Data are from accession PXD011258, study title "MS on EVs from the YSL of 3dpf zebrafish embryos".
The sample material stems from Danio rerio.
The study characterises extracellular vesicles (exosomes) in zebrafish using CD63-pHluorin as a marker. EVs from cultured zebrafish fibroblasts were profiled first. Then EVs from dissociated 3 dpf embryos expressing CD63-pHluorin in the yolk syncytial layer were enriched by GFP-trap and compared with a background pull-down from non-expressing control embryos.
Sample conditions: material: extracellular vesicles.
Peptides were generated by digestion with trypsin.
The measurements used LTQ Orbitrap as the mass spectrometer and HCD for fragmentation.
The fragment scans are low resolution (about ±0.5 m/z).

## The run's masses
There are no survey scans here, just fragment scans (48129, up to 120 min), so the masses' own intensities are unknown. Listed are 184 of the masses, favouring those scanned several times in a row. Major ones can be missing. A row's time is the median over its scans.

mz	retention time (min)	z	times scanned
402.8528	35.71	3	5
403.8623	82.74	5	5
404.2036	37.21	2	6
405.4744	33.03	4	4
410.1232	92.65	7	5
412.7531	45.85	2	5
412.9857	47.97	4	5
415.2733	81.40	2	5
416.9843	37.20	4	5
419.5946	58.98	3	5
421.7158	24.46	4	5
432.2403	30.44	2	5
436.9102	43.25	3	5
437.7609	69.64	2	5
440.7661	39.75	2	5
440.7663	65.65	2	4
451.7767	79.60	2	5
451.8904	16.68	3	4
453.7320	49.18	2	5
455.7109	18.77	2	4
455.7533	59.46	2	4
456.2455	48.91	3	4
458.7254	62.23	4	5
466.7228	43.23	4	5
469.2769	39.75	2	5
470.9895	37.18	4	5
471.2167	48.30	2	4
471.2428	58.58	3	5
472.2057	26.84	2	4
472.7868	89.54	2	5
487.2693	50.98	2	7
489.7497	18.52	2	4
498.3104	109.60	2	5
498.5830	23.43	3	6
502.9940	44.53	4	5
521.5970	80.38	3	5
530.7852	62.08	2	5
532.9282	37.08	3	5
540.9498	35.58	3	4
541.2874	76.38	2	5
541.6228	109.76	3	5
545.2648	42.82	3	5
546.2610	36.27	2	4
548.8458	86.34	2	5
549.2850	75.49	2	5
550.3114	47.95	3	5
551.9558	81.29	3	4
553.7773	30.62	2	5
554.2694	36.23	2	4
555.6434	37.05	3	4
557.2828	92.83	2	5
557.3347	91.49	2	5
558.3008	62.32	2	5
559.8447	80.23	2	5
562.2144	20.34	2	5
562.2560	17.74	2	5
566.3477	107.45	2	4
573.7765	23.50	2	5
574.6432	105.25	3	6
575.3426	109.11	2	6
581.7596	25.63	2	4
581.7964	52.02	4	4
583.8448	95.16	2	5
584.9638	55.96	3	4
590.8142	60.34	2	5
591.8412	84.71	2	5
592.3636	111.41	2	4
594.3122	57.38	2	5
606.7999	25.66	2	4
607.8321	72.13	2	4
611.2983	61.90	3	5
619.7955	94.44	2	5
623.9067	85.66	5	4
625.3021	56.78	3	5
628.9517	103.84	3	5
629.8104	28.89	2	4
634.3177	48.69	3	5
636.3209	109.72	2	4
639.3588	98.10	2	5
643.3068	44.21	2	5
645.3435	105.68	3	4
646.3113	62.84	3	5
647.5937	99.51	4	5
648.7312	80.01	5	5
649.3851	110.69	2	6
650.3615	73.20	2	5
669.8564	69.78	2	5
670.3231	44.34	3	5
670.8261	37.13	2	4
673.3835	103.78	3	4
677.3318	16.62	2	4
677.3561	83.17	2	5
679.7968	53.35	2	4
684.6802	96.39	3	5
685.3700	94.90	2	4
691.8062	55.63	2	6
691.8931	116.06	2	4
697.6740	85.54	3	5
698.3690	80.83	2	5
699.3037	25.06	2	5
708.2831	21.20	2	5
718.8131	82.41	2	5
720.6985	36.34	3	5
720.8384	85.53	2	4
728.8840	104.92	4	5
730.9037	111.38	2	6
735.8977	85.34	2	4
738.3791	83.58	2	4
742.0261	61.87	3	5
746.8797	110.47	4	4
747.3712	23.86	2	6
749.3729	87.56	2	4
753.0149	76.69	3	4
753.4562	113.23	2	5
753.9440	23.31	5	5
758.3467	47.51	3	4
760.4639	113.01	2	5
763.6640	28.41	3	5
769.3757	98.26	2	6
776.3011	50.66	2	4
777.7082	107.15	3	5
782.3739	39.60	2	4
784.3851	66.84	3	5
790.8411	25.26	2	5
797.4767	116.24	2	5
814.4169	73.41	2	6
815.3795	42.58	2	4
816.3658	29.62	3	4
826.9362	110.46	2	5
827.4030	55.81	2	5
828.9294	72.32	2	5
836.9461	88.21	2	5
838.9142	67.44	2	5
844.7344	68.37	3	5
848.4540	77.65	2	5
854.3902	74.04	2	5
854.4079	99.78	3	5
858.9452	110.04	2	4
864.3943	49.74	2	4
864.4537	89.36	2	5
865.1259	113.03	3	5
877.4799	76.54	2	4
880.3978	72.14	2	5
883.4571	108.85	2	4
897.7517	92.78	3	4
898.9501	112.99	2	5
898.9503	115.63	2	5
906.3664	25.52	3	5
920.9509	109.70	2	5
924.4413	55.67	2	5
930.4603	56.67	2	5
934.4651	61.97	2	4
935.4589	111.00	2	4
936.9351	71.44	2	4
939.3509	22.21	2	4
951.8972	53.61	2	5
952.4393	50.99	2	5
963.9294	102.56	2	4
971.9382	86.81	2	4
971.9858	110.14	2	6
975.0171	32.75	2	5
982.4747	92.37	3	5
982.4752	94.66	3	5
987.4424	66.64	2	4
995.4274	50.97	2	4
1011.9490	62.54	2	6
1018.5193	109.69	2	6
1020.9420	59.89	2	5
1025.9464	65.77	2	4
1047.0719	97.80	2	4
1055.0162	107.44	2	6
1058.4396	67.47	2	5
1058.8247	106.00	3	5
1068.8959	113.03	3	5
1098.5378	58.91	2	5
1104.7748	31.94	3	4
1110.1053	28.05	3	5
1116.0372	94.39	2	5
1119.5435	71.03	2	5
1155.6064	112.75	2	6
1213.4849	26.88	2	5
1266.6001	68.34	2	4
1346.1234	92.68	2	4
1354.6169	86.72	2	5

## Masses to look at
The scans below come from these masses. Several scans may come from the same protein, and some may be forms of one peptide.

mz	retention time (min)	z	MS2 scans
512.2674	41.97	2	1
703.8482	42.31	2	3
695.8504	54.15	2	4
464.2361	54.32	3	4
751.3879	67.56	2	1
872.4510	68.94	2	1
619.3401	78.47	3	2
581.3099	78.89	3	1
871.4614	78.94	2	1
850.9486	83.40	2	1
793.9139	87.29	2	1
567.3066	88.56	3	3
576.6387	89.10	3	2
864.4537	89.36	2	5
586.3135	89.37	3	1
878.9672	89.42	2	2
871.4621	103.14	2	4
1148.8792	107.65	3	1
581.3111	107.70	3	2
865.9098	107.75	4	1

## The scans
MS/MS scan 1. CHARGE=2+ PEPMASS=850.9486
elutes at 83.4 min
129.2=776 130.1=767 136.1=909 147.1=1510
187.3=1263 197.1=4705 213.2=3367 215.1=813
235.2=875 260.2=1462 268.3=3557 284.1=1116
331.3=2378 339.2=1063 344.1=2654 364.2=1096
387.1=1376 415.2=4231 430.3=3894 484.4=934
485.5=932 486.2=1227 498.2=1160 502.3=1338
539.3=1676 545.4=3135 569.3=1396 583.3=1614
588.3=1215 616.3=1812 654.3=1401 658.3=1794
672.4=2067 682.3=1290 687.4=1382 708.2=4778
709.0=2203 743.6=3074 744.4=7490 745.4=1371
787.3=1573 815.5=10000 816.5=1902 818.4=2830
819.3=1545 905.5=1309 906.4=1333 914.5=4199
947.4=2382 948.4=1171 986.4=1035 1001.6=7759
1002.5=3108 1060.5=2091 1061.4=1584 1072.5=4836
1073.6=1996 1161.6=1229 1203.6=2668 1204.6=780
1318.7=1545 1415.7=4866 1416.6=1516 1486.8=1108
Fragment ions:
147.1	y1 +K
260.2	y2 +I
331.3	y3 +A
430.3	y4 +V
545.4	y5 +N(+0.98)
616.3	y6 +A
687.4	y7 +A
744.4	y8 +G
815.5	y9 +A
914.5	y10 +V
1001.6	y11 +S
1072.5	y12 +A
1203.6	y13 +M
1318.7	y14 +D
1415.7	y15 +P
708.2	y15^2
1486.8	y16 +A
215.1	b2 +IT
498.2	b5 +APD
787.3	b8 +MAS
129.2	y1-H2O
197.1	b2-H2O
268.3	b3-H2O
682.3	b7-H2O
187.3	a2
672.4	a7
745.4	y8 M+1
816.5	y9 M+1
1002.5	y11 M+1
1073.6	y12 M+1
1204.6	y13 M+1
1416.6	y15 M+1
Proposed peptide: ITAPDMASVAGAAN(+0.98)VAIK (secure)

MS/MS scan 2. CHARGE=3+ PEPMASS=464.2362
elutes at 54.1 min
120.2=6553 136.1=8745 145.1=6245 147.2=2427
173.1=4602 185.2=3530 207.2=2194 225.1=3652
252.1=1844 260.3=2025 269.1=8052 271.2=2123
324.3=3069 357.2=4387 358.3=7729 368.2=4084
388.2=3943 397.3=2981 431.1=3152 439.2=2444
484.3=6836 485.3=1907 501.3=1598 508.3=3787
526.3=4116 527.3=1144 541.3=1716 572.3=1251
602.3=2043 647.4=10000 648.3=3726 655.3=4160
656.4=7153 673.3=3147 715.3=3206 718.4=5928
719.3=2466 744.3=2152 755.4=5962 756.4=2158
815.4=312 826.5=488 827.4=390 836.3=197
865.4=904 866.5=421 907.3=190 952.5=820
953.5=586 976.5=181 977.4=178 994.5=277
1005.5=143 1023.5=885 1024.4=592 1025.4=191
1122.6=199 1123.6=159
Fragment ions:
147.2	y1 +K
260.3	y2 +I
397.3	y3 +H
484.3	y4 +S
647.4	y5 +Y
324.3	y5^2
718.4	y6 +A
865.4	y7 +F
952.5	y8 +S
1023.5	y9 +A
1122.6	y10 +V
269.1	b2 +MH
368.2	b3 +V
439.2	b4 +A
526.3	b5 +S
673.3	b6 +F
744.3	b7 +A
907.3	b8 +Y
994.5	b9 +S
508.3	b5-H2O
120.2	imm F
136.1	imm Y
485.3	y4 M+1
527.3	b5 M+1
648.3	y5 M+1
719.3	y6 M+1
866.5	y7 M+1
953.5	y8 M+1
1024.4	y9 M+1
1123.6	y10 M+1
Proposed peptide: MHVASFAYSHIK (secure)

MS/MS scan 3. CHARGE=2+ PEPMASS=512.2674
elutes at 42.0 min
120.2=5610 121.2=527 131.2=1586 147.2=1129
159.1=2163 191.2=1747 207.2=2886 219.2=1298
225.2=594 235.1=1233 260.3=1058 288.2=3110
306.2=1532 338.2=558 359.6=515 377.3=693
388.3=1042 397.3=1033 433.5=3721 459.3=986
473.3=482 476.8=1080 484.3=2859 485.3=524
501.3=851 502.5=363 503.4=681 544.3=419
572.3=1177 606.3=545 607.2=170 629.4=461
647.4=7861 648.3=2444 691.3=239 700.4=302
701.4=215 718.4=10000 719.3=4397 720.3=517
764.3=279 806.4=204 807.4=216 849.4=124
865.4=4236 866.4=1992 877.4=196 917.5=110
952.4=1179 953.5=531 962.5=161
Relative to scan 2, the neutral mass is about 367.17 Da lighter. Shared peaks include scan 2's y1, y2, y3, y4, y5, y6, y7 and y8. Shifted by that mass: that scan's b5 to 159.1 (b2 here), b6 to 306.2 (b3 here), b7 to 377.3 (b4 here).
Fragment ions:
147.2	y1 +K
260.3	y2 +I
397.3	y3 +H
484.3	y4 +S
647.4	y5 +Y
718.4	y6 +A
865.4	y7 +F
433.5	y7^2
952.4	y8 +S
476.8	y8^2
159.1	b2 +AS
306.2	b3 +F
377.3	b4 +A
764.3	b7 +YSH
877.4	b8 +I
629.4	y5-H2O
700.4	y6-H2O
288.2	b3-H2O
131.2	a2
503.4	prec-H2O^2
120.2	imm F
485.3	y4 M+1
648.3	y5 M+1
719.3	y6 M+1
866.4	y7 M+1
953.5	y8 M+1
Proposed peptide: ASFAYSHIK (secure)

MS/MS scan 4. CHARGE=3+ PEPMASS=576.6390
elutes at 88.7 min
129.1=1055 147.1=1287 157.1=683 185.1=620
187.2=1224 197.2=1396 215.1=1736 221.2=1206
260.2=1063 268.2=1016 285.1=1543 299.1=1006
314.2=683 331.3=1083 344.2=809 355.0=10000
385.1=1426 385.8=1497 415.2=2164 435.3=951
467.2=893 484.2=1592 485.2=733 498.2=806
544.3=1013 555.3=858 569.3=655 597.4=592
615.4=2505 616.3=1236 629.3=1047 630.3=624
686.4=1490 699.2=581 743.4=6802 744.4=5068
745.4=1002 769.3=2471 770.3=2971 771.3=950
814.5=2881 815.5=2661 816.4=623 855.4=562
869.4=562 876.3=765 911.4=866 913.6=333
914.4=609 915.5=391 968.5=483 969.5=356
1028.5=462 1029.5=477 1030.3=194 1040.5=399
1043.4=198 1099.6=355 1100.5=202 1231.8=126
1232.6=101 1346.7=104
Compared with scan 1, this peptide measures about 27.01 Da heavier. Recurring here: scan 1's b2, b5, y1, y2 and y3. Shifted by that mass: scan 1's y11 to 1028.5, y12 to 1099.6.
Fragment ions:
147.1	y1 +K
260.2	y2 +I
331.3	y3 +A
544.3	y5 +NV
615.4	y6 +A
686.4	y7 +A
344.2	y7^2
743.4	y8 +G
814.5	y9 +A
913.6	y10 +V
1028.5	y11 +S(+27.99)
1099.6	y12 +A
215.1	b2 +IT
498.2	b5 +APD
629.3	b6 +M
914.4	b9 +AS(+27.99)V
129.1	y1-H2O
314.2	y3-NH3
597.4	y6-H2O
197.2	b2-H2O
268.2	b3-H2O
484.2	b10-H2O^2
187.2	a2
616.3	y6 M+1
915.5	b9 M+1
1100.5	y12 M+1
Proposed peptide: ITAPDMAS(+27.99)VAGAANVAIK (probable)

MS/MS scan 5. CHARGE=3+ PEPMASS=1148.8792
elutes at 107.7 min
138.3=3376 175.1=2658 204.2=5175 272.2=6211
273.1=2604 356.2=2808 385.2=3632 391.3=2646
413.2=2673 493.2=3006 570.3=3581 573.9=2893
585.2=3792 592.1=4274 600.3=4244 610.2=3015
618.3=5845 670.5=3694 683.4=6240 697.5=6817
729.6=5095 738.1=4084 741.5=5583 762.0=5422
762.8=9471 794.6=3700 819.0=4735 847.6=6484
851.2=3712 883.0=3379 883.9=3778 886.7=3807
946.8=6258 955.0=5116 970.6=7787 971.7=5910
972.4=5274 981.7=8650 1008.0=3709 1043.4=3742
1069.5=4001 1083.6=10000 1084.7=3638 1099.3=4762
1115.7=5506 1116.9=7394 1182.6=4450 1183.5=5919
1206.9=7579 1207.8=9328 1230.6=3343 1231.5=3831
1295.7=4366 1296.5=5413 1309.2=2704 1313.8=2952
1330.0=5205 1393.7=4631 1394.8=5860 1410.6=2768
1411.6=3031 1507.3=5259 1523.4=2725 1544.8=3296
Fragment ions:
175.1	y1 +R
272.2	y2 +P
385.2	y3 +L
670.5	y6 +ATI
741.5	y7 +A
970.6	y9 +ND
1083.6	y10 +I
1230.6	y11 +M(+15.99)
1182.6	y23^2
1183.5	b9
883.9	b15^2
697.5	y12^2 or b11^2
1393.7	b11 or y12
971.7	y9 M+1
1084.7	y10 M+1
Proposed peptide: AFQMDYYYTPLMIGAAGSAYM(+15.99)INDAATILPR (probable)

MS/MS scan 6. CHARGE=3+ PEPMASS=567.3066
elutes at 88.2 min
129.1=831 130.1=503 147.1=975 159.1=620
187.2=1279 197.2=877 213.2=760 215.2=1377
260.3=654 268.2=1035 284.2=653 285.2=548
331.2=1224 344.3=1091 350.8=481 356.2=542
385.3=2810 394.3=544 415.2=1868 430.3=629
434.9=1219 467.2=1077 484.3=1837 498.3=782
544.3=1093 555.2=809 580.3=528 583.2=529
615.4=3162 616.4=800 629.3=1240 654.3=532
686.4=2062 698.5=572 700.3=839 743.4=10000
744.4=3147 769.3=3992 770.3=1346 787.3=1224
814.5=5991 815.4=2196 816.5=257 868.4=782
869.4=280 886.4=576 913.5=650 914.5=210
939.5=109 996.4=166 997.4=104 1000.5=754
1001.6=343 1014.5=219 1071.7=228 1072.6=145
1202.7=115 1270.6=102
Against scan 1, the neutral mass is about 0.98 Da lighter. Recurring here: scan 1's b2, b5, b8, y1, y2, y3 and y4.
Fragment ions:
147.1	y1 +K
260.3	y2 +I
331.2	y3 +A
430.3	y4 +V
544.3	y5 +N
615.4	y6 +A
686.4	y7 +A
743.4	y8 +G
814.5	y9 +A
913.5	y10 +V
1000.5	y11 +S
1071.7	y12 +A
1202.7	y13 +M
215.2	b2 +IT
498.3	b5 +APD
629.3	b6 +M
700.3	b7 +A
787.3	b8 +S
886.4	b9 +V
1014.5	b11 +AG
1270.6	b14 +AAN
129.1	y1-H2O
268.2	b3-H2O
769.3	b8-H2O
868.4	b9-H2O
434.9	b9-H2O^2
996.4	b11-H2O
187.2	a2
616.4	y6 M+1
744.4	y8 M+1
770.3	b8-H2O M+1
815.4	y9 M+1
869.4	b9-H2O M+1
914.5	y10 M+1
997.4	b11-H2O M+1
1001.6	y11 M+1
1072.6	y12 M+1
Proposed peptide: ITAPDMASVAGAANVAIK (secure)

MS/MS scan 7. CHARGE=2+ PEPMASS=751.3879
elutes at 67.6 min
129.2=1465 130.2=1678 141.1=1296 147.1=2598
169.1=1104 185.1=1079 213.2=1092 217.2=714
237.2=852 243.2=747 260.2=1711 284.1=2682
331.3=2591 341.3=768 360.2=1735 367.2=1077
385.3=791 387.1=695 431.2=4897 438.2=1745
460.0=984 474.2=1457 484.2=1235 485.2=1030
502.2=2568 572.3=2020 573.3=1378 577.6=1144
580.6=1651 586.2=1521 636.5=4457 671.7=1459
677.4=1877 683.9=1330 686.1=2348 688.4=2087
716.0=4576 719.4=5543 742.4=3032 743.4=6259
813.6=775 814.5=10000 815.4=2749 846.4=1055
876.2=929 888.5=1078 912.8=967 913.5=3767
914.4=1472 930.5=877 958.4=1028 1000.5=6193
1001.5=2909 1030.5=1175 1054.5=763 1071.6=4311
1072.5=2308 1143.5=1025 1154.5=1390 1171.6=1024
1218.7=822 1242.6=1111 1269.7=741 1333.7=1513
Against scan 6, the neutral mass is about 198.14 Da lighter. Shared peaks include scan 6's y1, y2, y3, y8, y9, y10, y11 and y12. Moved by the same mass: scan 6's b6 to 431.2 (b4 here), b7 to 502.2 (b5 here), b9 to 688.4 (b7 here).
Fragment ions:
147.1	y1 +K
260.2	y2 +I
331.3	y3 +A
743.4	y8
814.5	y9 +A
913.5	y10 +V
1000.5	y11 +S
1071.6	y12 +A
1218.7	y13 +M(+15.99)
1333.7	y14 +D
716.0	y15^2 +P
169.1	b2 +AP
284.1	b3 +D
431.2	b4 +M(+15.99)
502.2	b5 +A
688.4	b7 +SV
958.4	b11
1171.6	b13 +NV
1242.6	b14 +A
129.2	y1-H2O
130.2	y1-NH3
243.2	y2-NH3
484.2	b5-H2O
1054.5	b12-H2O
1154.5	b13-NH3
141.1	a2
474.2	a5
1143.5	a13
742.4	prec-H2O^2
815.4	y9 M+1
914.4	y10 M+1
1001.5	y11 M+1
Proposed peptide: APDM(+15.99)ASVAGAANVAIK (secure)

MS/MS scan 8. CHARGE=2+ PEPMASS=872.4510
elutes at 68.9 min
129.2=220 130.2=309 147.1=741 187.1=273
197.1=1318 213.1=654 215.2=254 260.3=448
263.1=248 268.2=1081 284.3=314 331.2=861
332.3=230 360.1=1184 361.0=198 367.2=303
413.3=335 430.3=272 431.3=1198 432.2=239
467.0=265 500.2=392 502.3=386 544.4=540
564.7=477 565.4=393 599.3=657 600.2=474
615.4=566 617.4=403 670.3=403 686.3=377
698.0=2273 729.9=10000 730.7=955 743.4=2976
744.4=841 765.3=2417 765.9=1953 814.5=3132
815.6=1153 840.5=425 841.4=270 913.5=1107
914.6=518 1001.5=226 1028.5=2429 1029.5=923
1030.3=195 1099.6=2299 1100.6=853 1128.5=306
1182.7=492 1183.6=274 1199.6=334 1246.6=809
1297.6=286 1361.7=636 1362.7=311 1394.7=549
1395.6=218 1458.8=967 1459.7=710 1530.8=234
Against scan 4, the neutral mass is about 15.99 Da heavier. Recurring here: that scan's y5, y6, y7, y8, y9, y10, y11 and y12.
Fragment ions:
147.1	y1 +K
260.3	y2 +I
331.2	y3 +A
430.3	y4 +V
544.4	y5 +N
615.4	y6 +A
686.3	y7 +A
743.4	y8 +G
814.5	y9 +A
913.5	y10 +V
1028.5	y11 +S(+27.99)
1099.6	y12 +A
1246.6	y13 +M(+15.99)
1361.7	y14 +D
1458.8	y15 +P
729.9	y15^2
765.3	y16^2 +A
215.2	b2 +IT
1001.5	b10
129.2	y1-H2O
130.2	y1-NH3
413.3	y4-NH3
197.1	b2-H2O
268.2	b3-H2O
1182.7	b13-H2O
1297.6	b14-NH3
187.1	a2
617.4	a6
744.4	y8 M+1
815.6	y9 M+1
914.6	y10 M+1
1029.5	y11 M+1
1100.6	y12 M+1
1183.6	b13-H2O M+1
1362.7	y14 M+1
1459.7	y15 M+1
Proposed peptide: ITAPDM(+15.99)AS(+27.99)VAGAANVAIK (probable)

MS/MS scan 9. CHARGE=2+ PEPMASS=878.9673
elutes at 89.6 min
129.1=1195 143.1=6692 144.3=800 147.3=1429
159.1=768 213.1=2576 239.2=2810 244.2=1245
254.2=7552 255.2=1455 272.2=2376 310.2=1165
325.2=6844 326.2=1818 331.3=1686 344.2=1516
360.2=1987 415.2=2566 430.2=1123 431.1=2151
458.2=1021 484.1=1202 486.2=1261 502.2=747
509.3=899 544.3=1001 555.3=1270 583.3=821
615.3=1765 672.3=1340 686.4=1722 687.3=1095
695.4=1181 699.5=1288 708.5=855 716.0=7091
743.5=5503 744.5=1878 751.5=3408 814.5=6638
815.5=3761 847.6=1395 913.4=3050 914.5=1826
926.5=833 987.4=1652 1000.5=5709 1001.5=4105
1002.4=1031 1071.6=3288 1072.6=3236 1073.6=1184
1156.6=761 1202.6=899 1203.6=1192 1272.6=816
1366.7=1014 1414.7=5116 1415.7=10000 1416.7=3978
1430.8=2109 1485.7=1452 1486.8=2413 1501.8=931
Relative to scan 6, the neutral mass is about 57.02 Da heavier. The peaks in common include that scan's y4, y5, y6, y9, y10, y11, y12 and y13. Shifted by that mass: that scan's b2 to 272.2, b5 to 555.3.
Fragment ions:
331.3	y3 +AIK
430.2	y4 +V
544.3	y5 +N
615.3	y6 +A
814.5	y9 +AGA
913.4	y10 +V
1000.5	y11 +S
1071.6	y12 +A
1202.6	y13 +M
1414.7	y15 +PD
1485.7	y16 +A
272.2	b2 +(+57.02)-IT
555.3	b5 +APD
129.1	y1-H2O
254.2	b2-H2O
325.2	b3-H2O
143.1	a1
244.2	a2
686.4	y7 or b6
743.5	y8 or y16^2
815.5	y9 M+1
914.5	y10 M+1
1001.5	y11 M+1
Proposed peptide: (+57.02)-ITAPDMASVAGAANVAIK (favoured)

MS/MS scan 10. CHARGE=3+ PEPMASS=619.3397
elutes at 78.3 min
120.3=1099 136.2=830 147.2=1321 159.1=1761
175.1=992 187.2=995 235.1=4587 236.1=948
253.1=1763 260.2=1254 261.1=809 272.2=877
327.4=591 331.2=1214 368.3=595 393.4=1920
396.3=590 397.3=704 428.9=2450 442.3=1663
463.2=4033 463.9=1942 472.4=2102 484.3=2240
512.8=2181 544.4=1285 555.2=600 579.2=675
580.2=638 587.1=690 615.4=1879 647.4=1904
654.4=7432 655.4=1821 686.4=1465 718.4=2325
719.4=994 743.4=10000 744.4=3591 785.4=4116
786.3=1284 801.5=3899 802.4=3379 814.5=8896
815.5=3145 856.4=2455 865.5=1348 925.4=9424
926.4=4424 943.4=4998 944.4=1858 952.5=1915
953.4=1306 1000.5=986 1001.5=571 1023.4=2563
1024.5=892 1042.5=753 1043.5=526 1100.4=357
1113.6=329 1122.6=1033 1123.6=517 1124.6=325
Compared with scan 6, this peptide measures about 156.10 Da heavier. Recurring here: scan 6's y2, y3, y5, y6, y7, y8, y9 and y11. Moved by the same mass: that scan's b5 to 654.4 (b6 here), b6 to 785.4 (b7 here), b7 to 856.4 (b8 here), b8 to 943.4 (b9 here), b9 to 1042.5 (b10 here).
Fragment ions:
147.2	y1 +K
260.2	y2 +I
331.2	y3 +A
544.4	y5 +NV
615.4	y6 +A
686.4	y7 +A
743.4	y8 +G
814.5	y9 +A
1000.5	y11 +SV
442.3	b4
654.4	b6 +PD
785.4	b7 +M
393.4	b7^2
856.4	b8 +A
428.9	b8^2
943.4	b9 +S
472.4	b9^2
1042.5	b10 +V
1113.6	b11 +A
253.1	b2-NH3
925.4	b9-H2O
463.2	b9-H2O^2
512.8	b10-H2O^2
655.4	b6 M+1
744.4	y8 M+1
786.3	b7 M+1
815.5	y9 M+1
926.4	b9-H2O M+1
944.4	b9 M+1
1001.5	y11 M+1
1043.5	b10 M+1
Proposed peptide: RITAPDMASVAGAANVAIK (secure)

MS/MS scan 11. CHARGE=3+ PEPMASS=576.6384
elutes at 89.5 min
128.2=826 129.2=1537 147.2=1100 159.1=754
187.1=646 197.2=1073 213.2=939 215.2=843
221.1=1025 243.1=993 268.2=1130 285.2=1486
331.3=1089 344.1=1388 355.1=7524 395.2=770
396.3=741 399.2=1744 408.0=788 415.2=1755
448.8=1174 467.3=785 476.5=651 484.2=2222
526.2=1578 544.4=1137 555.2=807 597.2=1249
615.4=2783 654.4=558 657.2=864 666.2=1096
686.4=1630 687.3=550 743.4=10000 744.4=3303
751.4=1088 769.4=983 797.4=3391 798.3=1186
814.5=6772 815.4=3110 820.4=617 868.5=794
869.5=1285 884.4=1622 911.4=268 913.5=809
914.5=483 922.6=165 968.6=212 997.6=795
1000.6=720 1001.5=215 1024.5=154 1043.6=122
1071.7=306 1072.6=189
Fragment ions:
147.2	y1 +K
331.3	y3 +AI
544.4	y5 +NV
615.4	y6 +A
686.4	y7 +A
743.4	y8 +G
814.5	y9 +A
913.5	y10 +V
1000.6	y11 +S
1071.7	y12 +A
243.1	b2 +IT(+27.99)
526.2	b5 +APD
657.2	b6 +M
129.2	y1-H2O
797.4	b8-H2O
484.2	b10-H2O^2
1024.5	b11-H2O
215.2	a2
448.8	b9-H2O^2 or y10-NH3^2
687.3	y7 M+1
744.4	y8 M+1
798.3	b8-H2O M+1
1001.5	y11 M+1
1072.6	y12 M+1
Proposed peptide: IT(+27.99)APDMASVAGAANVAIK (outside chance) / (+27.99)-ITAPDMASVAGAANVAIK (outside chance) / ITAPDMAS(+27.99)VAGAANVAIK (outside chance)
The peaks do not settle the modification site.

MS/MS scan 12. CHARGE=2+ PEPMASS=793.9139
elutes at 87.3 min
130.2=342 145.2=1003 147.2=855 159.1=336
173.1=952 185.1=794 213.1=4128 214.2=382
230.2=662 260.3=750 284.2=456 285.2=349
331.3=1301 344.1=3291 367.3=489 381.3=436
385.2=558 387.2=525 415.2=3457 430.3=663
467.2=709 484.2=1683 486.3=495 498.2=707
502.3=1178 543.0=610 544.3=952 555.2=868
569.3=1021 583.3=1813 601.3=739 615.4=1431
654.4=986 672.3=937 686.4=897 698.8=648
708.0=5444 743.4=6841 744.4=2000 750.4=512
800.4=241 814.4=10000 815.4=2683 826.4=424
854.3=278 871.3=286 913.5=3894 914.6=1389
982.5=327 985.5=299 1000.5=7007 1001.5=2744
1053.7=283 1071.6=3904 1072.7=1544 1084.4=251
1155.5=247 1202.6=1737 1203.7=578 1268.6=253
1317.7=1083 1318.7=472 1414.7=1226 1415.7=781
Compared with scan 6, this peptide measures about 113.08 Da lighter. Recurring here: that scan's y6, y7, y8, y9, y10, y11, y12 and y13. Shifted by that mass: that scan's b5 to 385.2 (b4 here).
Fragment ions:
147.2	y1 +K
260.3	y2 +I
331.3	y3 +A
430.3	y4 +V
544.3	y5 +N
615.4	y6 +A
686.4	y7 +A
743.4	y8 +G
814.4	y9 +A
913.5	y10 +V
1000.5	y11 +S
1071.6	y12 +A
1202.6	y13 +M
1317.7	y14 +D
1414.7	y15 +P
708.0	y15^2
173.1	b2 +TA
385.2	b4 +PD
130.2	y1-NH3
982.5	y11-H2O
1053.7	y12-H2O
367.3	b4-H2O
498.2	b5-H2O
569.3	b6-H2O
826.4	b9-H2O
145.2	a2
744.4	y8 M+1
815.4	y9 M+1
914.6	y10 M+1
1001.5	y11 M+1
1072.7	y12 M+1
1203.7	y13 M+1
1318.7	y14 M+1
1415.7	y15 M+1
Proposed peptide: TAPDMASVAGAANVAIK (secure)

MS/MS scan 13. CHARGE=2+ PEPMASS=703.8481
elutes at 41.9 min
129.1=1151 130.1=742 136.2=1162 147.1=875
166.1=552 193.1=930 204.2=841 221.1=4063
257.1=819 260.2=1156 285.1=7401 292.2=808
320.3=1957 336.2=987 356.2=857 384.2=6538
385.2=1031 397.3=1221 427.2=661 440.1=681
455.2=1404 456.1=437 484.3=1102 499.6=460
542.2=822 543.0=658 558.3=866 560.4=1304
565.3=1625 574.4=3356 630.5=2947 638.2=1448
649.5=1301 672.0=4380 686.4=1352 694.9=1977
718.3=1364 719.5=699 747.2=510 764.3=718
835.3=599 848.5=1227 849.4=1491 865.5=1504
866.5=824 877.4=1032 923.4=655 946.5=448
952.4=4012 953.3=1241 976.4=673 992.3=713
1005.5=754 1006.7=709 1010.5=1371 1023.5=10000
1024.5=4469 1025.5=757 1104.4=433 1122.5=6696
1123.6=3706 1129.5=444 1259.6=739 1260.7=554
Relative to scan 2, this peptide measures about 15.99 Da heavier. Shared peaks include scan 2's y2, y3, y4, y6, y7, y8, y9 and y10. Shifted by that mass: scan 2's b2 to 285.1, b3 to 384.2, b4 to 455.2, b5 to 542.2, b8 to 923.4.
Fragment ions:
147.1	y1 +K
260.2	y2 +I
397.3	y3 +H
484.3	y4 +S
718.3	y6 +AY
865.5	y7 +F
952.4	y8 +S
1023.5	y9 +A
1122.5	y10 +V
1259.6	y11 +H
630.5	y11^2
285.1	b2 +M(+15.99)H
384.2	b3 +V
455.2	b4 +A
542.2	b5 +S
923.4	b8 +FAY
1010.5	b9 +S
574.4	b10^2 +H
129.1	y1-H2O
848.5	y7-NH3
1005.5	y9-H2O
1104.4	y10-H2O
992.3	b9-H2O
1129.5	b10-H2O
257.1	a2
356.2	a3
427.2	a4
694.9	prec-H2O^2
136.2	imm Y
385.2	b3 M+1
456.1	b4 M+1
719.5	y6 M+1
866.5	y7 M+1
953.3	y8 M+1
1024.5	y9 M+1
1123.6	y10 M+1
Proposed peptide: M(+15.99)HVASFAYSHIK (probable) / MH(+15.99)VASFAYSHIK (outside chance)
The peaks do not settle the modification site.

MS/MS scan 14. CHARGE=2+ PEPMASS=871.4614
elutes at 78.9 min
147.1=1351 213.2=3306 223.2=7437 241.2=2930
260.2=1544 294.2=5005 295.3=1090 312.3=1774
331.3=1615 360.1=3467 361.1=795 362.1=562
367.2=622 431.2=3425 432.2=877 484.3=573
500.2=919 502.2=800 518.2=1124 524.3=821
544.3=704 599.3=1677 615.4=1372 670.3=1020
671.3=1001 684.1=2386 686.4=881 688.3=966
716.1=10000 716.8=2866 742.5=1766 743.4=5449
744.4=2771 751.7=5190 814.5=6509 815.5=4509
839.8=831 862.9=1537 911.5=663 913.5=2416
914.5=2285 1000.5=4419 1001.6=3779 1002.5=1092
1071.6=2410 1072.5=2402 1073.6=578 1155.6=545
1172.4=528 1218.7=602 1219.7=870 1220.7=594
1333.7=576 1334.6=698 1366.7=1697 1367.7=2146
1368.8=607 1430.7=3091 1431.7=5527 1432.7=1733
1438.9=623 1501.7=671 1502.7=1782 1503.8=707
Relative to scan 8, the neutral mass is about 1.98 Da lighter. Recurring here: scan 8's y2, y3, y5, y6, y7, y8, y9 and y10.
Fragment ions:
147.1	y1 +K
260.2	y2 +I
331.3	y3 +A
544.3	y5 +NV
615.4	y6 +A
686.4	y7 +A
743.4	y8 +G
814.5	y9 +A
913.5	y10 +V
1000.5	y11 +S
1071.6	y12 +A
1218.7	y13 +M(+15.99)
1333.7	y14 +D
1430.7	y15 +P
716.1	y15^2
1501.7	y16 +A
751.7	y16^2
241.2	b2 +(+26.02)-IT
312.3	b3 +A
524.3	b5 +PD
671.3	b6 +M(+15.99)
223.2	b2-H2O
294.2	b3-H2O
911.5	b9-NH3
213.2	a2
742.5	y16-H2O^2 or b7
744.4	y8 M+1
Proposed peptide: (+26.02)-ITAPDM(+15.99)ASVAGAANVAIK (favoured)

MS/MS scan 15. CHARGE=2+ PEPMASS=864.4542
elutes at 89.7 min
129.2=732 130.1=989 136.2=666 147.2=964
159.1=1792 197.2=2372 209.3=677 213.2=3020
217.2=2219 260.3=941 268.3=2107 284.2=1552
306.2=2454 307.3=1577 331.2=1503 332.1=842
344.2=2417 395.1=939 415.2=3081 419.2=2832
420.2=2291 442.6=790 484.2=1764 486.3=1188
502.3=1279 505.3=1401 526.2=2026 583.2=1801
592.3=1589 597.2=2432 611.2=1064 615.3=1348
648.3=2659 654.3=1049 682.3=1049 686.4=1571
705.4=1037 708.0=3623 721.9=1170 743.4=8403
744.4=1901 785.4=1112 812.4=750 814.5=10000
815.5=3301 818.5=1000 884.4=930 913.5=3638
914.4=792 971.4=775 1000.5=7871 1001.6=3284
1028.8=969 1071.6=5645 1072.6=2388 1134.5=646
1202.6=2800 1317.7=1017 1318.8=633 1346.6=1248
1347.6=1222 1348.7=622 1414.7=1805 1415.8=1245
Same neutral mass as scan 4, at another charge. A modification may sit on another residue here, which would move the fragments between the two sites. The peaks in common include that scan's y1, y2, y3, y6, y7, y8, y9 and y10.
Fragment ions:
147.2	y1 +K
260.3	y2 +I
331.2	y3 +A
615.3	y6 +ANV
686.4	y7 +A
743.4	y8 +G
814.5	y9 +A
913.5	y10 +V
1000.5	y11 +S
1071.6	y12 +A
1202.6	y13 +M
1317.7	y14 +D
1414.7	y15 +P
708.0	y15^2
526.2	b5
129.2	y1-H2O
130.1	y1-NH3
597.2	y6-H2O
744.4	y8 M+1
815.5	y9 M+1
1001.6	y11 M+1
1072.6	y12 M+1
1318.8	y14 M+1
1415.8	y15 M+1
Proposed peptide: IT(+27.99)APDMASVAGAANVAIK (uncertain) / (+27.99)-ITAPDMASVAGAANVAIK (outside chance)
The peaks do not settle the modification site.

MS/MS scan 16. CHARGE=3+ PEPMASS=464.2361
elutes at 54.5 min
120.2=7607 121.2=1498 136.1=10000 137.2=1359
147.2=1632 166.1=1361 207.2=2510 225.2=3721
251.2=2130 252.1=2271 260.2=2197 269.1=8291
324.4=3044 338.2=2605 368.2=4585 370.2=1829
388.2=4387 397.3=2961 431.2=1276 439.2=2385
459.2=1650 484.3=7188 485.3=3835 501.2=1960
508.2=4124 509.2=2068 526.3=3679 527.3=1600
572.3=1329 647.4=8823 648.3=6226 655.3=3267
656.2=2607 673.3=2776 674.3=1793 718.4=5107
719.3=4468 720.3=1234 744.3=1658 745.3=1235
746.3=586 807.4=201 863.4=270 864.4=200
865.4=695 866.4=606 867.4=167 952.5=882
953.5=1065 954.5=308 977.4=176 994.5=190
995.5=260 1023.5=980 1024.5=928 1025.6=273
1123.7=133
The same precursor as scan 2 and at about the same time. The peaks in common include that scan's y3, y4, y5, y5^2, y6, y7, y8 and y9.
Fragment ions:
147.2	y1 +K
260.2	y2 +I
397.3	y3 +H
484.3	y4 +S
647.4	y5 +Y
324.4	y5^2
718.4	y6 +A
865.4	y7 +F
952.5	y8 +S
1023.5	y9 +A
269.1	b2 +MH
368.2	b3 +V
439.2	b4 +A
526.3	b5 +S
673.3	b6 +F
744.3	b7 +A
994.5	b9 +YS
251.2	b2-H2O
252.1	b2-NH3
508.2	b5-H2O
120.2	imm F
136.1	imm Y
527.3	b5 M+1
Proposed peptide: MHVASFAYSHIK (secure)

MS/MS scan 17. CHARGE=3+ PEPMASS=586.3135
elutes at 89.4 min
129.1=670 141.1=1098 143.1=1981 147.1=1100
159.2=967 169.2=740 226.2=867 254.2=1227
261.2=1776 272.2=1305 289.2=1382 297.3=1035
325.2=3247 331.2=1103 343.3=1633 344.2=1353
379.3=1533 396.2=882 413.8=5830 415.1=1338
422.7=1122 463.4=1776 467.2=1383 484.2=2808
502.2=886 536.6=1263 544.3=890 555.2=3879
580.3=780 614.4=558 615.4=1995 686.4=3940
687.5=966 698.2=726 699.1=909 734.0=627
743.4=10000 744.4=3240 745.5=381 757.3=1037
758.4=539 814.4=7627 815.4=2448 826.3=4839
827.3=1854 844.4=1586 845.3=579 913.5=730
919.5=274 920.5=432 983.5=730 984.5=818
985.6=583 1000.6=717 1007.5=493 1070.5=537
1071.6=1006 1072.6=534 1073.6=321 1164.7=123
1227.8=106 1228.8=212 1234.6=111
Compared with scan 6, the neutral mass is about 57.02 Da heavier. The peaks in common include that scan's y3, y5, y6, y7, y8, y9, y10 and y11. Shifted by that mass: scan 6's b2 to 272.2, b5 to 555.2, b7 to 757.3, b8 to 844.4.
Fragment ions:
147.1	y1 +K
331.2	y3 +AI
544.3	y5 +NV
615.4	y6 +A
686.4	y7 +A
743.4	y8 +G
814.4	y9 +A
913.5	y10 +V
1000.6	y11 +S
272.2	b2 +(+57.02)-IT
343.3	b3 +A
555.2	b5 +PD
757.3	b7 +MA
379.3	b7^2
844.4	b8 +S
422.7	b8^2
129.1	y1-H2O
983.5	y11-NH3
699.1	y15-H2O^2
254.2	b2-H2O
325.2	b3-H2O
826.3	b8-H2O
463.4	b9-H2O^2
143.1	a1
536.6	y12^2 or b11^2
1071.6	y12 or b11
580.3	prec-H2O^3
687.5	y7 M+1
744.4	y8 M+1
758.4	b7 M+1
815.4	y9 M+1
827.3	b8-H2O M+1
845.3	b8 M+1
Proposed peptide: (+57.02)-ITAPDMASVAGAANVAIK (favoured)

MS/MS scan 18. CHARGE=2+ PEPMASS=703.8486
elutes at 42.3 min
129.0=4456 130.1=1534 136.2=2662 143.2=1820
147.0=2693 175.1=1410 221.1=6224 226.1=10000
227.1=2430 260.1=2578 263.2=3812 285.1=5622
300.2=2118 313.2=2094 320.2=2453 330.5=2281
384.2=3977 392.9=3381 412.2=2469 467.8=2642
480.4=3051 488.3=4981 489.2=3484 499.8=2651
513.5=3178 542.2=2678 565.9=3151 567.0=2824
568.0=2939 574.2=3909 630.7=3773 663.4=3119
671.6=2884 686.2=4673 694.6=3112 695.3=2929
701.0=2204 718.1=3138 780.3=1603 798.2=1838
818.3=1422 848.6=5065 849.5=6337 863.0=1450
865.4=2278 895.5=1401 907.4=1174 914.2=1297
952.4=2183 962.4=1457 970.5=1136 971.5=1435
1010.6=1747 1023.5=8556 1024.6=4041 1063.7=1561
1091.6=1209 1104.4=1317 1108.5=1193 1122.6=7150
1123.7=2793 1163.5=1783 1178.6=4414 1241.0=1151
Same precursor as scan 13 and at about the same time. Shared peaks include that scan's b5, b9, y1, y2, y7, y8, y9 and y10.
Fragment ions:
147.0	y1 +K
260.1	y2 +I
865.4	y7
952.4	y8 +S
1023.5	y9 +A
1122.6	y10 +V
285.1	b2 +M(+15.99)H
384.2	b3 +V
542.2	b5 +AS
1010.6	b9
129.0	y1-H2O
694.6	prec-H2O^2
136.2	imm Y
1024.6	y9 M+1
1123.7	y10 M+1
Proposed peptide: M(+15.99)HVASFAYSHIK (probable) / MH(+15.99)VASFAYSHIK (outside chance)
The peaks do not settle the modification site.

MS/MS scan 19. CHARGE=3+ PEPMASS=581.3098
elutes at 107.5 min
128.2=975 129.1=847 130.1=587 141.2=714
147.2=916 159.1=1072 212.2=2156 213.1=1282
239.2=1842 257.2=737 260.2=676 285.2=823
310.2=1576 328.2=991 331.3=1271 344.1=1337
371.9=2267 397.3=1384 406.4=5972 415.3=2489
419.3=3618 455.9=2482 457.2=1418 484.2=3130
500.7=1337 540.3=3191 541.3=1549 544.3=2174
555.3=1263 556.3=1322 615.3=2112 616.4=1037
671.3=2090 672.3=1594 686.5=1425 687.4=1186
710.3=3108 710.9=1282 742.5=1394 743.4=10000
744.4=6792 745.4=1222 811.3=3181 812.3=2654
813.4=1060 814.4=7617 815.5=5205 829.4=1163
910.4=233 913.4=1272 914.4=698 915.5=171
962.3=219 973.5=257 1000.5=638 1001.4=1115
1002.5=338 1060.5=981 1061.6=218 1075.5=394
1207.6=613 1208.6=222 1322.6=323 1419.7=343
Against scan 6, the neutral mass is about 42.01 Da heavier. The peaks in common include scan 6's y3, y5, y6, y7, y8, y9, y10 and y11. Moved by the same mass: that scan's b2 to 257.2, b5 to 540.3, b6 to 671.3, b8 to 829.4.
Fragment ions:
147.2	y1 +K
260.2	y2 +I
331.3	y3 +A
544.3	y5 +NV
615.3	y6 +A
686.5	y7 +A
743.4	y8 +G
814.4	y9 +A
913.4	y10 +V
1000.5	y11 +S
257.2	b2 +(+42.01)-IT
328.2	b3 +A
540.3	b5 +PD
671.3	b6 +M
829.4	b8 +AS
415.3	b8^2
239.2	b2-H2O
310.2	b3-H2O
811.3	b8-H2O
910.4	b9-H2O
455.9	b9-H2O^2
555.3	b12-H2O^2
128.2	a1
500.7	y11^2 or b10^2
541.3	b5 M+1
616.4	y6 M+1
914.4	y10 M+1
Proposed peptide: (+42.01)-ITAPDMASVAGAANVAIK (probable)

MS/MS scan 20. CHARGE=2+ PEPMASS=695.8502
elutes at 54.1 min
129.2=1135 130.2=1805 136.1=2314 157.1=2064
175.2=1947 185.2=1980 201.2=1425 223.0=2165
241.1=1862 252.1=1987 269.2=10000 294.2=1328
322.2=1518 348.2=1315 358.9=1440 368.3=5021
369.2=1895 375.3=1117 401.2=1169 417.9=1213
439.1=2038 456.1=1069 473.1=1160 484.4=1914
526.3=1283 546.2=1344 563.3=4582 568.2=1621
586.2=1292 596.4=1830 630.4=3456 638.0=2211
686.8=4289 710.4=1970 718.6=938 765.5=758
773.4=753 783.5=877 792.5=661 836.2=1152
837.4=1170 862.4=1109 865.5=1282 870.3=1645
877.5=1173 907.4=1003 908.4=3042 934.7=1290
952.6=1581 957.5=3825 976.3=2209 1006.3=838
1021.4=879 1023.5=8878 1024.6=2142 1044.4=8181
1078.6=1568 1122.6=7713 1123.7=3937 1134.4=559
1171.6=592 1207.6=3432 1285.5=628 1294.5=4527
The same neutral mass as scan 16, at another charge and at about the same time. Shared peaks include that scan's b3, b4, b5, y4, y6, y7, y8 and y9.
Fragment ions:
484.4	y4
718.6	y6 +AY
865.5	y7 +F
952.6	y8 +S
1023.5	y9 +A
1122.6	y10 +V
630.4	y11^2 +H
269.2	b2 +MH
368.3	b3 +V
439.1	b4 +A
526.3	b5 +S
907.4	b8 +FAY
129.2	y1-H2O
130.2	y1-NH3
976.3	b9-H2O
241.1	a2
686.8	prec-H2O^2
136.1	imm Y
1024.6	y9 M+1
1123.7	y10 M+1
Proposed peptide: MHVASFAYSHIK (secure)

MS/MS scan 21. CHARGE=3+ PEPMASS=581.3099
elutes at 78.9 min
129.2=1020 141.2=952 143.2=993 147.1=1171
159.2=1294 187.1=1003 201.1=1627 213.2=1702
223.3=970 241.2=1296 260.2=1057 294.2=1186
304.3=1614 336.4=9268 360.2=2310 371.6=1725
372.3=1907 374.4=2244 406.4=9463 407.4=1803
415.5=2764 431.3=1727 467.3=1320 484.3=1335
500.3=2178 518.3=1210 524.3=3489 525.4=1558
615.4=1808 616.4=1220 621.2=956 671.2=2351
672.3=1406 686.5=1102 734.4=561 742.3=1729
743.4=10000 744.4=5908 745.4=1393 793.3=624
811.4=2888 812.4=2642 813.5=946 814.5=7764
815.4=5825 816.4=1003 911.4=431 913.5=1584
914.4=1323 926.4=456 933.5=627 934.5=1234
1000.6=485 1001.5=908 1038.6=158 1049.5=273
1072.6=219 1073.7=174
Compared with scan 8, the neutral mass is about 1.98 Da lighter. The peaks in common include scan 8's y1, y2, y6, y7, y8, y9 and y10.
Fragment ions:
147.1	y1 +K
260.2	y2 +I
615.4	y6
686.5	y7 +A
743.4	y8 +G
814.5	y9 +A
913.5	y10 +V
1000.6	y11 +S
241.2	b2 +(+26.02)-IT
524.3	b5 +APD
671.2	b6 +M(+15.99)
336.4	b6^2
742.3	b7 +A
500.3	b10^2 +SVA
129.2	y1-H2O
294.2	b3-H2O
811.4	b8-H2O
1038.6	b11-H2O
213.2	a2
525.4	b5 M+1
744.4	y8 M+1
Proposed peptide: (+26.02)-ITAPDM(+15.99)ASVAGAANVAIK (favoured)

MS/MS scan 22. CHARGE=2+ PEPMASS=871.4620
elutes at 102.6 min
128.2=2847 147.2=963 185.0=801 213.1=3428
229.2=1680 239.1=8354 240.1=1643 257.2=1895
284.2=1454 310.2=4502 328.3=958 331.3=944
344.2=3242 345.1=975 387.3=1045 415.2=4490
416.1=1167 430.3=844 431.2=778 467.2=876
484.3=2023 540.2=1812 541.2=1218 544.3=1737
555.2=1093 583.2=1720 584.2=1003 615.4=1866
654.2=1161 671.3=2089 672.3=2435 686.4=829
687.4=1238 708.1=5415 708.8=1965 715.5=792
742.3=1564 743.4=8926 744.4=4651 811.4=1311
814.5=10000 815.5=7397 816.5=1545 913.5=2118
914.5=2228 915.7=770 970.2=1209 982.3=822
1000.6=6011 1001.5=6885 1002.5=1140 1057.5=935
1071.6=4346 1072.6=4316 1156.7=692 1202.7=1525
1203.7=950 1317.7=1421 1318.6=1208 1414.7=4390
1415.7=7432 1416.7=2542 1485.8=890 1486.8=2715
Same neutral mass as scan 19, at another charge, but 5 min earlier. The peaks in common include scan 19's y3, y5, y6, y7, y8, y9, y10 and y11.
Fragment ions:
147.2	y1 +K
331.3	y3 +AI
430.3	y4 +V
544.3	y5 +N
615.4	y6 +A
686.4	y7 +A
743.4	y8 +G
814.5	y9 +A
913.5	y10 +V
1000.6	y11 +S
1071.6	y12 +A
1202.7	y13 +M
1317.7	y14 +D
1414.7	y15 +P
708.1	y15^2
1485.8	y16 +A
257.2	b2 +(+42.01)-IT
328.3	b3 +A
540.2	b5 +PD
671.3	b6 +M
742.3	b7 +A
239.1	b2-H2O
310.2	b3-H2O
811.4	b8-H2O
128.2	a1
229.2	a2
744.4	y8 M+1
1203.7	y13 M+1
1318.6	y14 M+1
Proposed peptide: (+42.01)-ITAPDMASVAGAANVAIK (favoured)

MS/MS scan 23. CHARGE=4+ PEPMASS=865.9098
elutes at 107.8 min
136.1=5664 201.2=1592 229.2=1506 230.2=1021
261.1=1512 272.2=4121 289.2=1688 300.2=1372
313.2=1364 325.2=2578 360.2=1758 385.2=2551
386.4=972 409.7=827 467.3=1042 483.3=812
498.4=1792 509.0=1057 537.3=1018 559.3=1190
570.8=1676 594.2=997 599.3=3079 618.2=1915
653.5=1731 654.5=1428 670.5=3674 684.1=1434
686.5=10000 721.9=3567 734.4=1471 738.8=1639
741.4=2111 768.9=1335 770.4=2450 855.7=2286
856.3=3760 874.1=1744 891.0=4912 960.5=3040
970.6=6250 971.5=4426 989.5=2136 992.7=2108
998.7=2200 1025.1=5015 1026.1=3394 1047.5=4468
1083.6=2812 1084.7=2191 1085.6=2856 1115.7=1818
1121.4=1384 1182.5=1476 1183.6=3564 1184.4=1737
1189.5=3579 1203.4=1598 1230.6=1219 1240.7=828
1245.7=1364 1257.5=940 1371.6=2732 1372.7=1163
Fragment ions:
272.2	y2 +PR
385.2	y3 +L
498.4	y4 +I
599.3	y5 +T
300.2	y5^2
670.5	y6 +A
741.4	y7 +A
970.6	y9 +ND
1083.6	y10 +I
1230.6	y11 +M(+15.99)
1189.5	b21^2
653.5	y6-NH3
201.2	b2-H2O
1182.5	b9-NH3 or y23^2
136.1	imm Y
971.5	y9 M+1
1084.7	y10 M+1
Proposed peptide: AFQM(+15.99)DYYYTPLMIGAAGSAYM(+15.99)INDAATILPR (uncertain) / AFQMDYYYTPLM(+15.99)IGAAGSAYM(+15.99)INDAATILPR (uncertain)
The peaks do not settle the modification site.

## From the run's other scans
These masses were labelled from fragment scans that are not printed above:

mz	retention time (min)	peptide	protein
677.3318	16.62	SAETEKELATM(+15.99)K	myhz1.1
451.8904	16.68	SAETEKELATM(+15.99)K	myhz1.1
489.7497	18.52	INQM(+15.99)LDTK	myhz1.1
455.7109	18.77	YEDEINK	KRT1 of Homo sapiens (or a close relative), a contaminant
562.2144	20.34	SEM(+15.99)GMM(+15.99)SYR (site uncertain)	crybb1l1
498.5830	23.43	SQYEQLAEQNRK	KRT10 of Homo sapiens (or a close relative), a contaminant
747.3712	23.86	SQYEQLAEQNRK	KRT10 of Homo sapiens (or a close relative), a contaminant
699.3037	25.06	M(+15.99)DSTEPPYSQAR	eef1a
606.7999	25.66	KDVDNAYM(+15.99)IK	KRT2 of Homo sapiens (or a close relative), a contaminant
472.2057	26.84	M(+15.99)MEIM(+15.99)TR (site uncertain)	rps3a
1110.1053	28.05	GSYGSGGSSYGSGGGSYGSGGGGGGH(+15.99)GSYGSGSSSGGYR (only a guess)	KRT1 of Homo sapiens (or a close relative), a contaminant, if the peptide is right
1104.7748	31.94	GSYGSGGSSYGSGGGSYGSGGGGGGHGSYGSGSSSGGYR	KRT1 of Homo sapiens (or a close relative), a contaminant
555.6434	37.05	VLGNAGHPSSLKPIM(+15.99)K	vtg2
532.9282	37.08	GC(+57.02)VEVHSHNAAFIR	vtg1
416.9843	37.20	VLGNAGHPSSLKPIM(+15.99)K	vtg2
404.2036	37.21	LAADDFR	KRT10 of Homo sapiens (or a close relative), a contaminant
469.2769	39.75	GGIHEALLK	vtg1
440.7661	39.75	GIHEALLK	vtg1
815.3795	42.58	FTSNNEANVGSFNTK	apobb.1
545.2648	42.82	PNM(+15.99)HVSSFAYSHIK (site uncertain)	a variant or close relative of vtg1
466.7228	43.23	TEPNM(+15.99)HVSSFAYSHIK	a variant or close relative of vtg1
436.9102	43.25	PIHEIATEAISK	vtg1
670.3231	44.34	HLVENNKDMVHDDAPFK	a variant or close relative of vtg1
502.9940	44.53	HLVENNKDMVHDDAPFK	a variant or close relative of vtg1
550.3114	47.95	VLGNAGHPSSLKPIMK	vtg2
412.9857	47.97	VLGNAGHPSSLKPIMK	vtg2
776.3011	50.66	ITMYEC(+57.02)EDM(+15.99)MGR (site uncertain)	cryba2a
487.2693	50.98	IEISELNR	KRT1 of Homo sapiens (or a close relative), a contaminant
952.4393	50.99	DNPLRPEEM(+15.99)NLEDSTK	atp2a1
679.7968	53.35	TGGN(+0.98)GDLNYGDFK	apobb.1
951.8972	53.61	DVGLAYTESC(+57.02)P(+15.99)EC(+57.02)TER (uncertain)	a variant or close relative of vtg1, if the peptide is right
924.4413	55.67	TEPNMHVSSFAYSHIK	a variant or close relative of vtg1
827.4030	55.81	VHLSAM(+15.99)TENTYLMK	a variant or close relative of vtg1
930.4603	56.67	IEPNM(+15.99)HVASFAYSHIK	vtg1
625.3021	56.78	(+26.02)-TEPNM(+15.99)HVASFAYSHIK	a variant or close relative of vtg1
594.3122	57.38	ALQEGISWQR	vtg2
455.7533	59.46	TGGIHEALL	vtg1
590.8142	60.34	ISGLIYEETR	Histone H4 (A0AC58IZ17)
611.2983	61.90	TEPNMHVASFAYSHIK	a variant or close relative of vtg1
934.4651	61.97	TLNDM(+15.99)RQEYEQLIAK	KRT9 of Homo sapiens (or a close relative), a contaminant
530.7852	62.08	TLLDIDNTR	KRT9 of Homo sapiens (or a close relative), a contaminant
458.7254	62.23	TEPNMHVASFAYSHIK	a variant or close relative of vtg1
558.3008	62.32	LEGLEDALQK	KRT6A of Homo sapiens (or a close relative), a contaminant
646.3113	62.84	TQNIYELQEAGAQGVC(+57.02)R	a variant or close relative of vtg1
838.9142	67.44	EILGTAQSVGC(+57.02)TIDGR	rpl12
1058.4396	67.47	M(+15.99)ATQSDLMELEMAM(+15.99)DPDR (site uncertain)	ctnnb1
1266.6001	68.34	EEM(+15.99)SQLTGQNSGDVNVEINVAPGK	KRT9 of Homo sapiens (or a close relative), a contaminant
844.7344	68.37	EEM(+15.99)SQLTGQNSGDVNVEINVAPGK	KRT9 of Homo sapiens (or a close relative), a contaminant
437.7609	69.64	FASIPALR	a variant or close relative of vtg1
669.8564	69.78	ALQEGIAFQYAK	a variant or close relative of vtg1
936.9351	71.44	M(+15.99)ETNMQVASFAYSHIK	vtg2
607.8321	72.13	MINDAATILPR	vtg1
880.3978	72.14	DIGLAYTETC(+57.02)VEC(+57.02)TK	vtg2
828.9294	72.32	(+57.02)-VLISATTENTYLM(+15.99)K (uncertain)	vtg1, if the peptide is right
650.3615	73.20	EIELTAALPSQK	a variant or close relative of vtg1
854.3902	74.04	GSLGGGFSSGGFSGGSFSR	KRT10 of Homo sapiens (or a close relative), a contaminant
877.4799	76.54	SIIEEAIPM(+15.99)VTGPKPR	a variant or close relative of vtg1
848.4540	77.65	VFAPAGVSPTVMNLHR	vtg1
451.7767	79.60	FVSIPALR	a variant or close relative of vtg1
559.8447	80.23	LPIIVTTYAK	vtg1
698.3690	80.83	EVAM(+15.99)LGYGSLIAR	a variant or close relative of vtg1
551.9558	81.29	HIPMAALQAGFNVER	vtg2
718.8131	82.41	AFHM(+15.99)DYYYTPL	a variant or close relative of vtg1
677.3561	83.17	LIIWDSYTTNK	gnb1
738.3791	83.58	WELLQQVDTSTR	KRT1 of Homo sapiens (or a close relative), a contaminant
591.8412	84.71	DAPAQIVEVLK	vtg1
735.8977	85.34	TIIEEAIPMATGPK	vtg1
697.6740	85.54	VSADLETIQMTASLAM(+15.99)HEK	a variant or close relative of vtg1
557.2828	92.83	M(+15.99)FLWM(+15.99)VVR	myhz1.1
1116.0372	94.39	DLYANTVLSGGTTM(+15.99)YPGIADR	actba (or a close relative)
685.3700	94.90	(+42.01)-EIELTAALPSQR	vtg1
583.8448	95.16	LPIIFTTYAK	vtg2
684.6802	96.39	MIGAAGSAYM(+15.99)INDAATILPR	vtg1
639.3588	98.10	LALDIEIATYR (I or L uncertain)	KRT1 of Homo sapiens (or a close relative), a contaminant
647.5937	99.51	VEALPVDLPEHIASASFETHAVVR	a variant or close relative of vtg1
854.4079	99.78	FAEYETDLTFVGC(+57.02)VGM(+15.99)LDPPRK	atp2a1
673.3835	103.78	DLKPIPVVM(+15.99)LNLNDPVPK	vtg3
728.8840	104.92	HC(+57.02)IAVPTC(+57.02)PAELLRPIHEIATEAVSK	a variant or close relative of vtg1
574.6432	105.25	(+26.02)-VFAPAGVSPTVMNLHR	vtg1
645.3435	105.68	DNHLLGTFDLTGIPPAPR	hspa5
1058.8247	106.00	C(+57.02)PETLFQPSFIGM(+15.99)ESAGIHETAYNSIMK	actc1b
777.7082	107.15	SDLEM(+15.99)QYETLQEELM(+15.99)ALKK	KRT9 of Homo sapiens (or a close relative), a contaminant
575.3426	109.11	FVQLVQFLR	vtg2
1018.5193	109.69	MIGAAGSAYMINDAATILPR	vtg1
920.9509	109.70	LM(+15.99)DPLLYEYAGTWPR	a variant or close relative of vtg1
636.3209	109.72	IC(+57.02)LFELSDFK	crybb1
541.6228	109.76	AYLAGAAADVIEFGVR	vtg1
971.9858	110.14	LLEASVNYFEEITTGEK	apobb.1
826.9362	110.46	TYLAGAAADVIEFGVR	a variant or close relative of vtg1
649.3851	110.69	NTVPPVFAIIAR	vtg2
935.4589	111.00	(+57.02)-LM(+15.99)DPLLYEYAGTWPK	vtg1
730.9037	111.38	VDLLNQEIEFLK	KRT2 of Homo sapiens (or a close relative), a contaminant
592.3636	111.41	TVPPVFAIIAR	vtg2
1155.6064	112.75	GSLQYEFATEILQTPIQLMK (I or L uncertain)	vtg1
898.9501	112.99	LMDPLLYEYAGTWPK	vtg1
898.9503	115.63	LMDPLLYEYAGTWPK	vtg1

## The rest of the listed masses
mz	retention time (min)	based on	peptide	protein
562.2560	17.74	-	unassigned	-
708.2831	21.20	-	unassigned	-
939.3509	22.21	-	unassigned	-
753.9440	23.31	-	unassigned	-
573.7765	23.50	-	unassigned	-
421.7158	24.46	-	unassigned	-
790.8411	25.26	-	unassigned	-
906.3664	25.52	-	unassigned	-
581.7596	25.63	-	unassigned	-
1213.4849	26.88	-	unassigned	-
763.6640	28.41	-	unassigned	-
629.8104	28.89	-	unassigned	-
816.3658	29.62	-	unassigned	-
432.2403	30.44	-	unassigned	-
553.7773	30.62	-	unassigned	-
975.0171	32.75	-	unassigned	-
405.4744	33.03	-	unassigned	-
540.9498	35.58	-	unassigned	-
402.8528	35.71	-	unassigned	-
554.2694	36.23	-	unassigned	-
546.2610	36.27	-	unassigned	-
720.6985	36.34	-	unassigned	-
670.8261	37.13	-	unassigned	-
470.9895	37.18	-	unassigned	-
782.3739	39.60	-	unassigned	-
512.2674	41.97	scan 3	ASFAYSHIK	vtg1
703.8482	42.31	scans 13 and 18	M(+15.99)HVASFAYSHIK (site uncertain)	vtg1
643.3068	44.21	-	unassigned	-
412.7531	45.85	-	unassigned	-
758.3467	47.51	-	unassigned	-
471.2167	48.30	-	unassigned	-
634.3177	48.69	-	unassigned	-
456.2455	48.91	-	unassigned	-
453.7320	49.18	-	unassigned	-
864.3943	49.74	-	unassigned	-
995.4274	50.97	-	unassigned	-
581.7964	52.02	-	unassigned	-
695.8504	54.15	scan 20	MHVASFAYSHIK	vtg1
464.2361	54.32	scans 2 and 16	MHVASFAYSHIK	vtg1
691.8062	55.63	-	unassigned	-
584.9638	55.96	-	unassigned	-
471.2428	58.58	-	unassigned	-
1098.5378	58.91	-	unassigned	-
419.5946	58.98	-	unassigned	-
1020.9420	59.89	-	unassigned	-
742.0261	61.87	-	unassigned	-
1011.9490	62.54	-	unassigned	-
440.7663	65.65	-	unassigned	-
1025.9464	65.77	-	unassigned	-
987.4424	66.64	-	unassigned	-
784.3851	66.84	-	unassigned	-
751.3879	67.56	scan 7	APDM(+15.99)ASVAGAANVAIK	vtg1
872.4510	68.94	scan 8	ITAPDM(+15.99)AS(+27.99)VAGAANVAIK	vtg1
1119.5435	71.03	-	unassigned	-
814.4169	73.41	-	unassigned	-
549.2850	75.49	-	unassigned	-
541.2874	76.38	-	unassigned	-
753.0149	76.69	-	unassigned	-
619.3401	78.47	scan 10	RITAPDMASVAGAANVAIK	vtg1
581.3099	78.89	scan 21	(+26.02)-ITAPDM(+15.99)ASVAGAANVAIK (uncertain)	vtg1, if the peptide is right
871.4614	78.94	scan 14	(+26.02)-ITAPDM(+15.99)ASVAGAANVAIK (uncertain)	vtg1, if the peptide is right
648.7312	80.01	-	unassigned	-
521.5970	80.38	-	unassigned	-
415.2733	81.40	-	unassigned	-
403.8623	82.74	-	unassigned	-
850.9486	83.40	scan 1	ITAPDMASVAGAAN(+0.98)VAIK	vtg1
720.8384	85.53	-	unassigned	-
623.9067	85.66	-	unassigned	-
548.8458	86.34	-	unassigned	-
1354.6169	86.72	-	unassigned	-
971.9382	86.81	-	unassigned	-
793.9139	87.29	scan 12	TAPDMASVAGAANVAIK	vtg1
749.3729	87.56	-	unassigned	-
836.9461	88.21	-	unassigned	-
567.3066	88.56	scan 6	ITAPDMASVAGAANVAIK	vtg1
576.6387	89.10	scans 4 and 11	ITAPDMAS(+27.99)VAGAANVAIK	vtg1
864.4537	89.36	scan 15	IT(+27.99)APDMASVAGAANVAIK (uncertain)	vtg1, if the peptide is right
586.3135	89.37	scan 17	(+57.02)-ITAPDMASVAGAANVAIK (uncertain)	vtg1, if the peptide is right
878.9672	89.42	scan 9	(+57.02)-ITAPDMASVAGAANVAIK (uncertain)	vtg1, if the peptide is right
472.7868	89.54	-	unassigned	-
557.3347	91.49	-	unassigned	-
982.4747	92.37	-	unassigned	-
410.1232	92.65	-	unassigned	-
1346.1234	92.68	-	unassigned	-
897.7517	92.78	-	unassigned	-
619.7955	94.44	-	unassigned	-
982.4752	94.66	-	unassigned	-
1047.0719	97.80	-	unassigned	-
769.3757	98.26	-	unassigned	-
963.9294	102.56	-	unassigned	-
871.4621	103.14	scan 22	(+42.01)-ITAPDMASVAGAANVAIK (uncertain)	vtg1, if the peptide is right
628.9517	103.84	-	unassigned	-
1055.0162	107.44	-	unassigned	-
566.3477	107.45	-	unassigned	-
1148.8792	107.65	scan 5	AFQMDYYYTPLMIGAAGSAYM(+15.99)INDAATILPR	vtg1
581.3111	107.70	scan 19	(+42.01)-ITAPDMASVAGAANVAIK	vtg1
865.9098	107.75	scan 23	AFQM(+15.99)DYYYTPLMIGAAGSAYM(+15.99)INDAATILPR (site uncertain)	vtg1
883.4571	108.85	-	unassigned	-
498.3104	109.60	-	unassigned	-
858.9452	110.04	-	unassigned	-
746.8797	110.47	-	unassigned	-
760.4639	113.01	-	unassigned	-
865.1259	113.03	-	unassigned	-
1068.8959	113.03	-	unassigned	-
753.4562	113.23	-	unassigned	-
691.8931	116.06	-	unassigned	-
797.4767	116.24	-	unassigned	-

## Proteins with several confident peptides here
- Scans 1, 2, 3, 4, 5, 6, 7, 8, 10, 12, 13, 16, 18, 19, 20 and 23: 7 peptides of Vitellogenin 1 (vtg1, Q1LWN2). These scans cover residues 581-592, 596-614 and 630-660 of its 1362 residues. Scans 9, 11, 14, 15, 17, 21 and 22 may belong here too.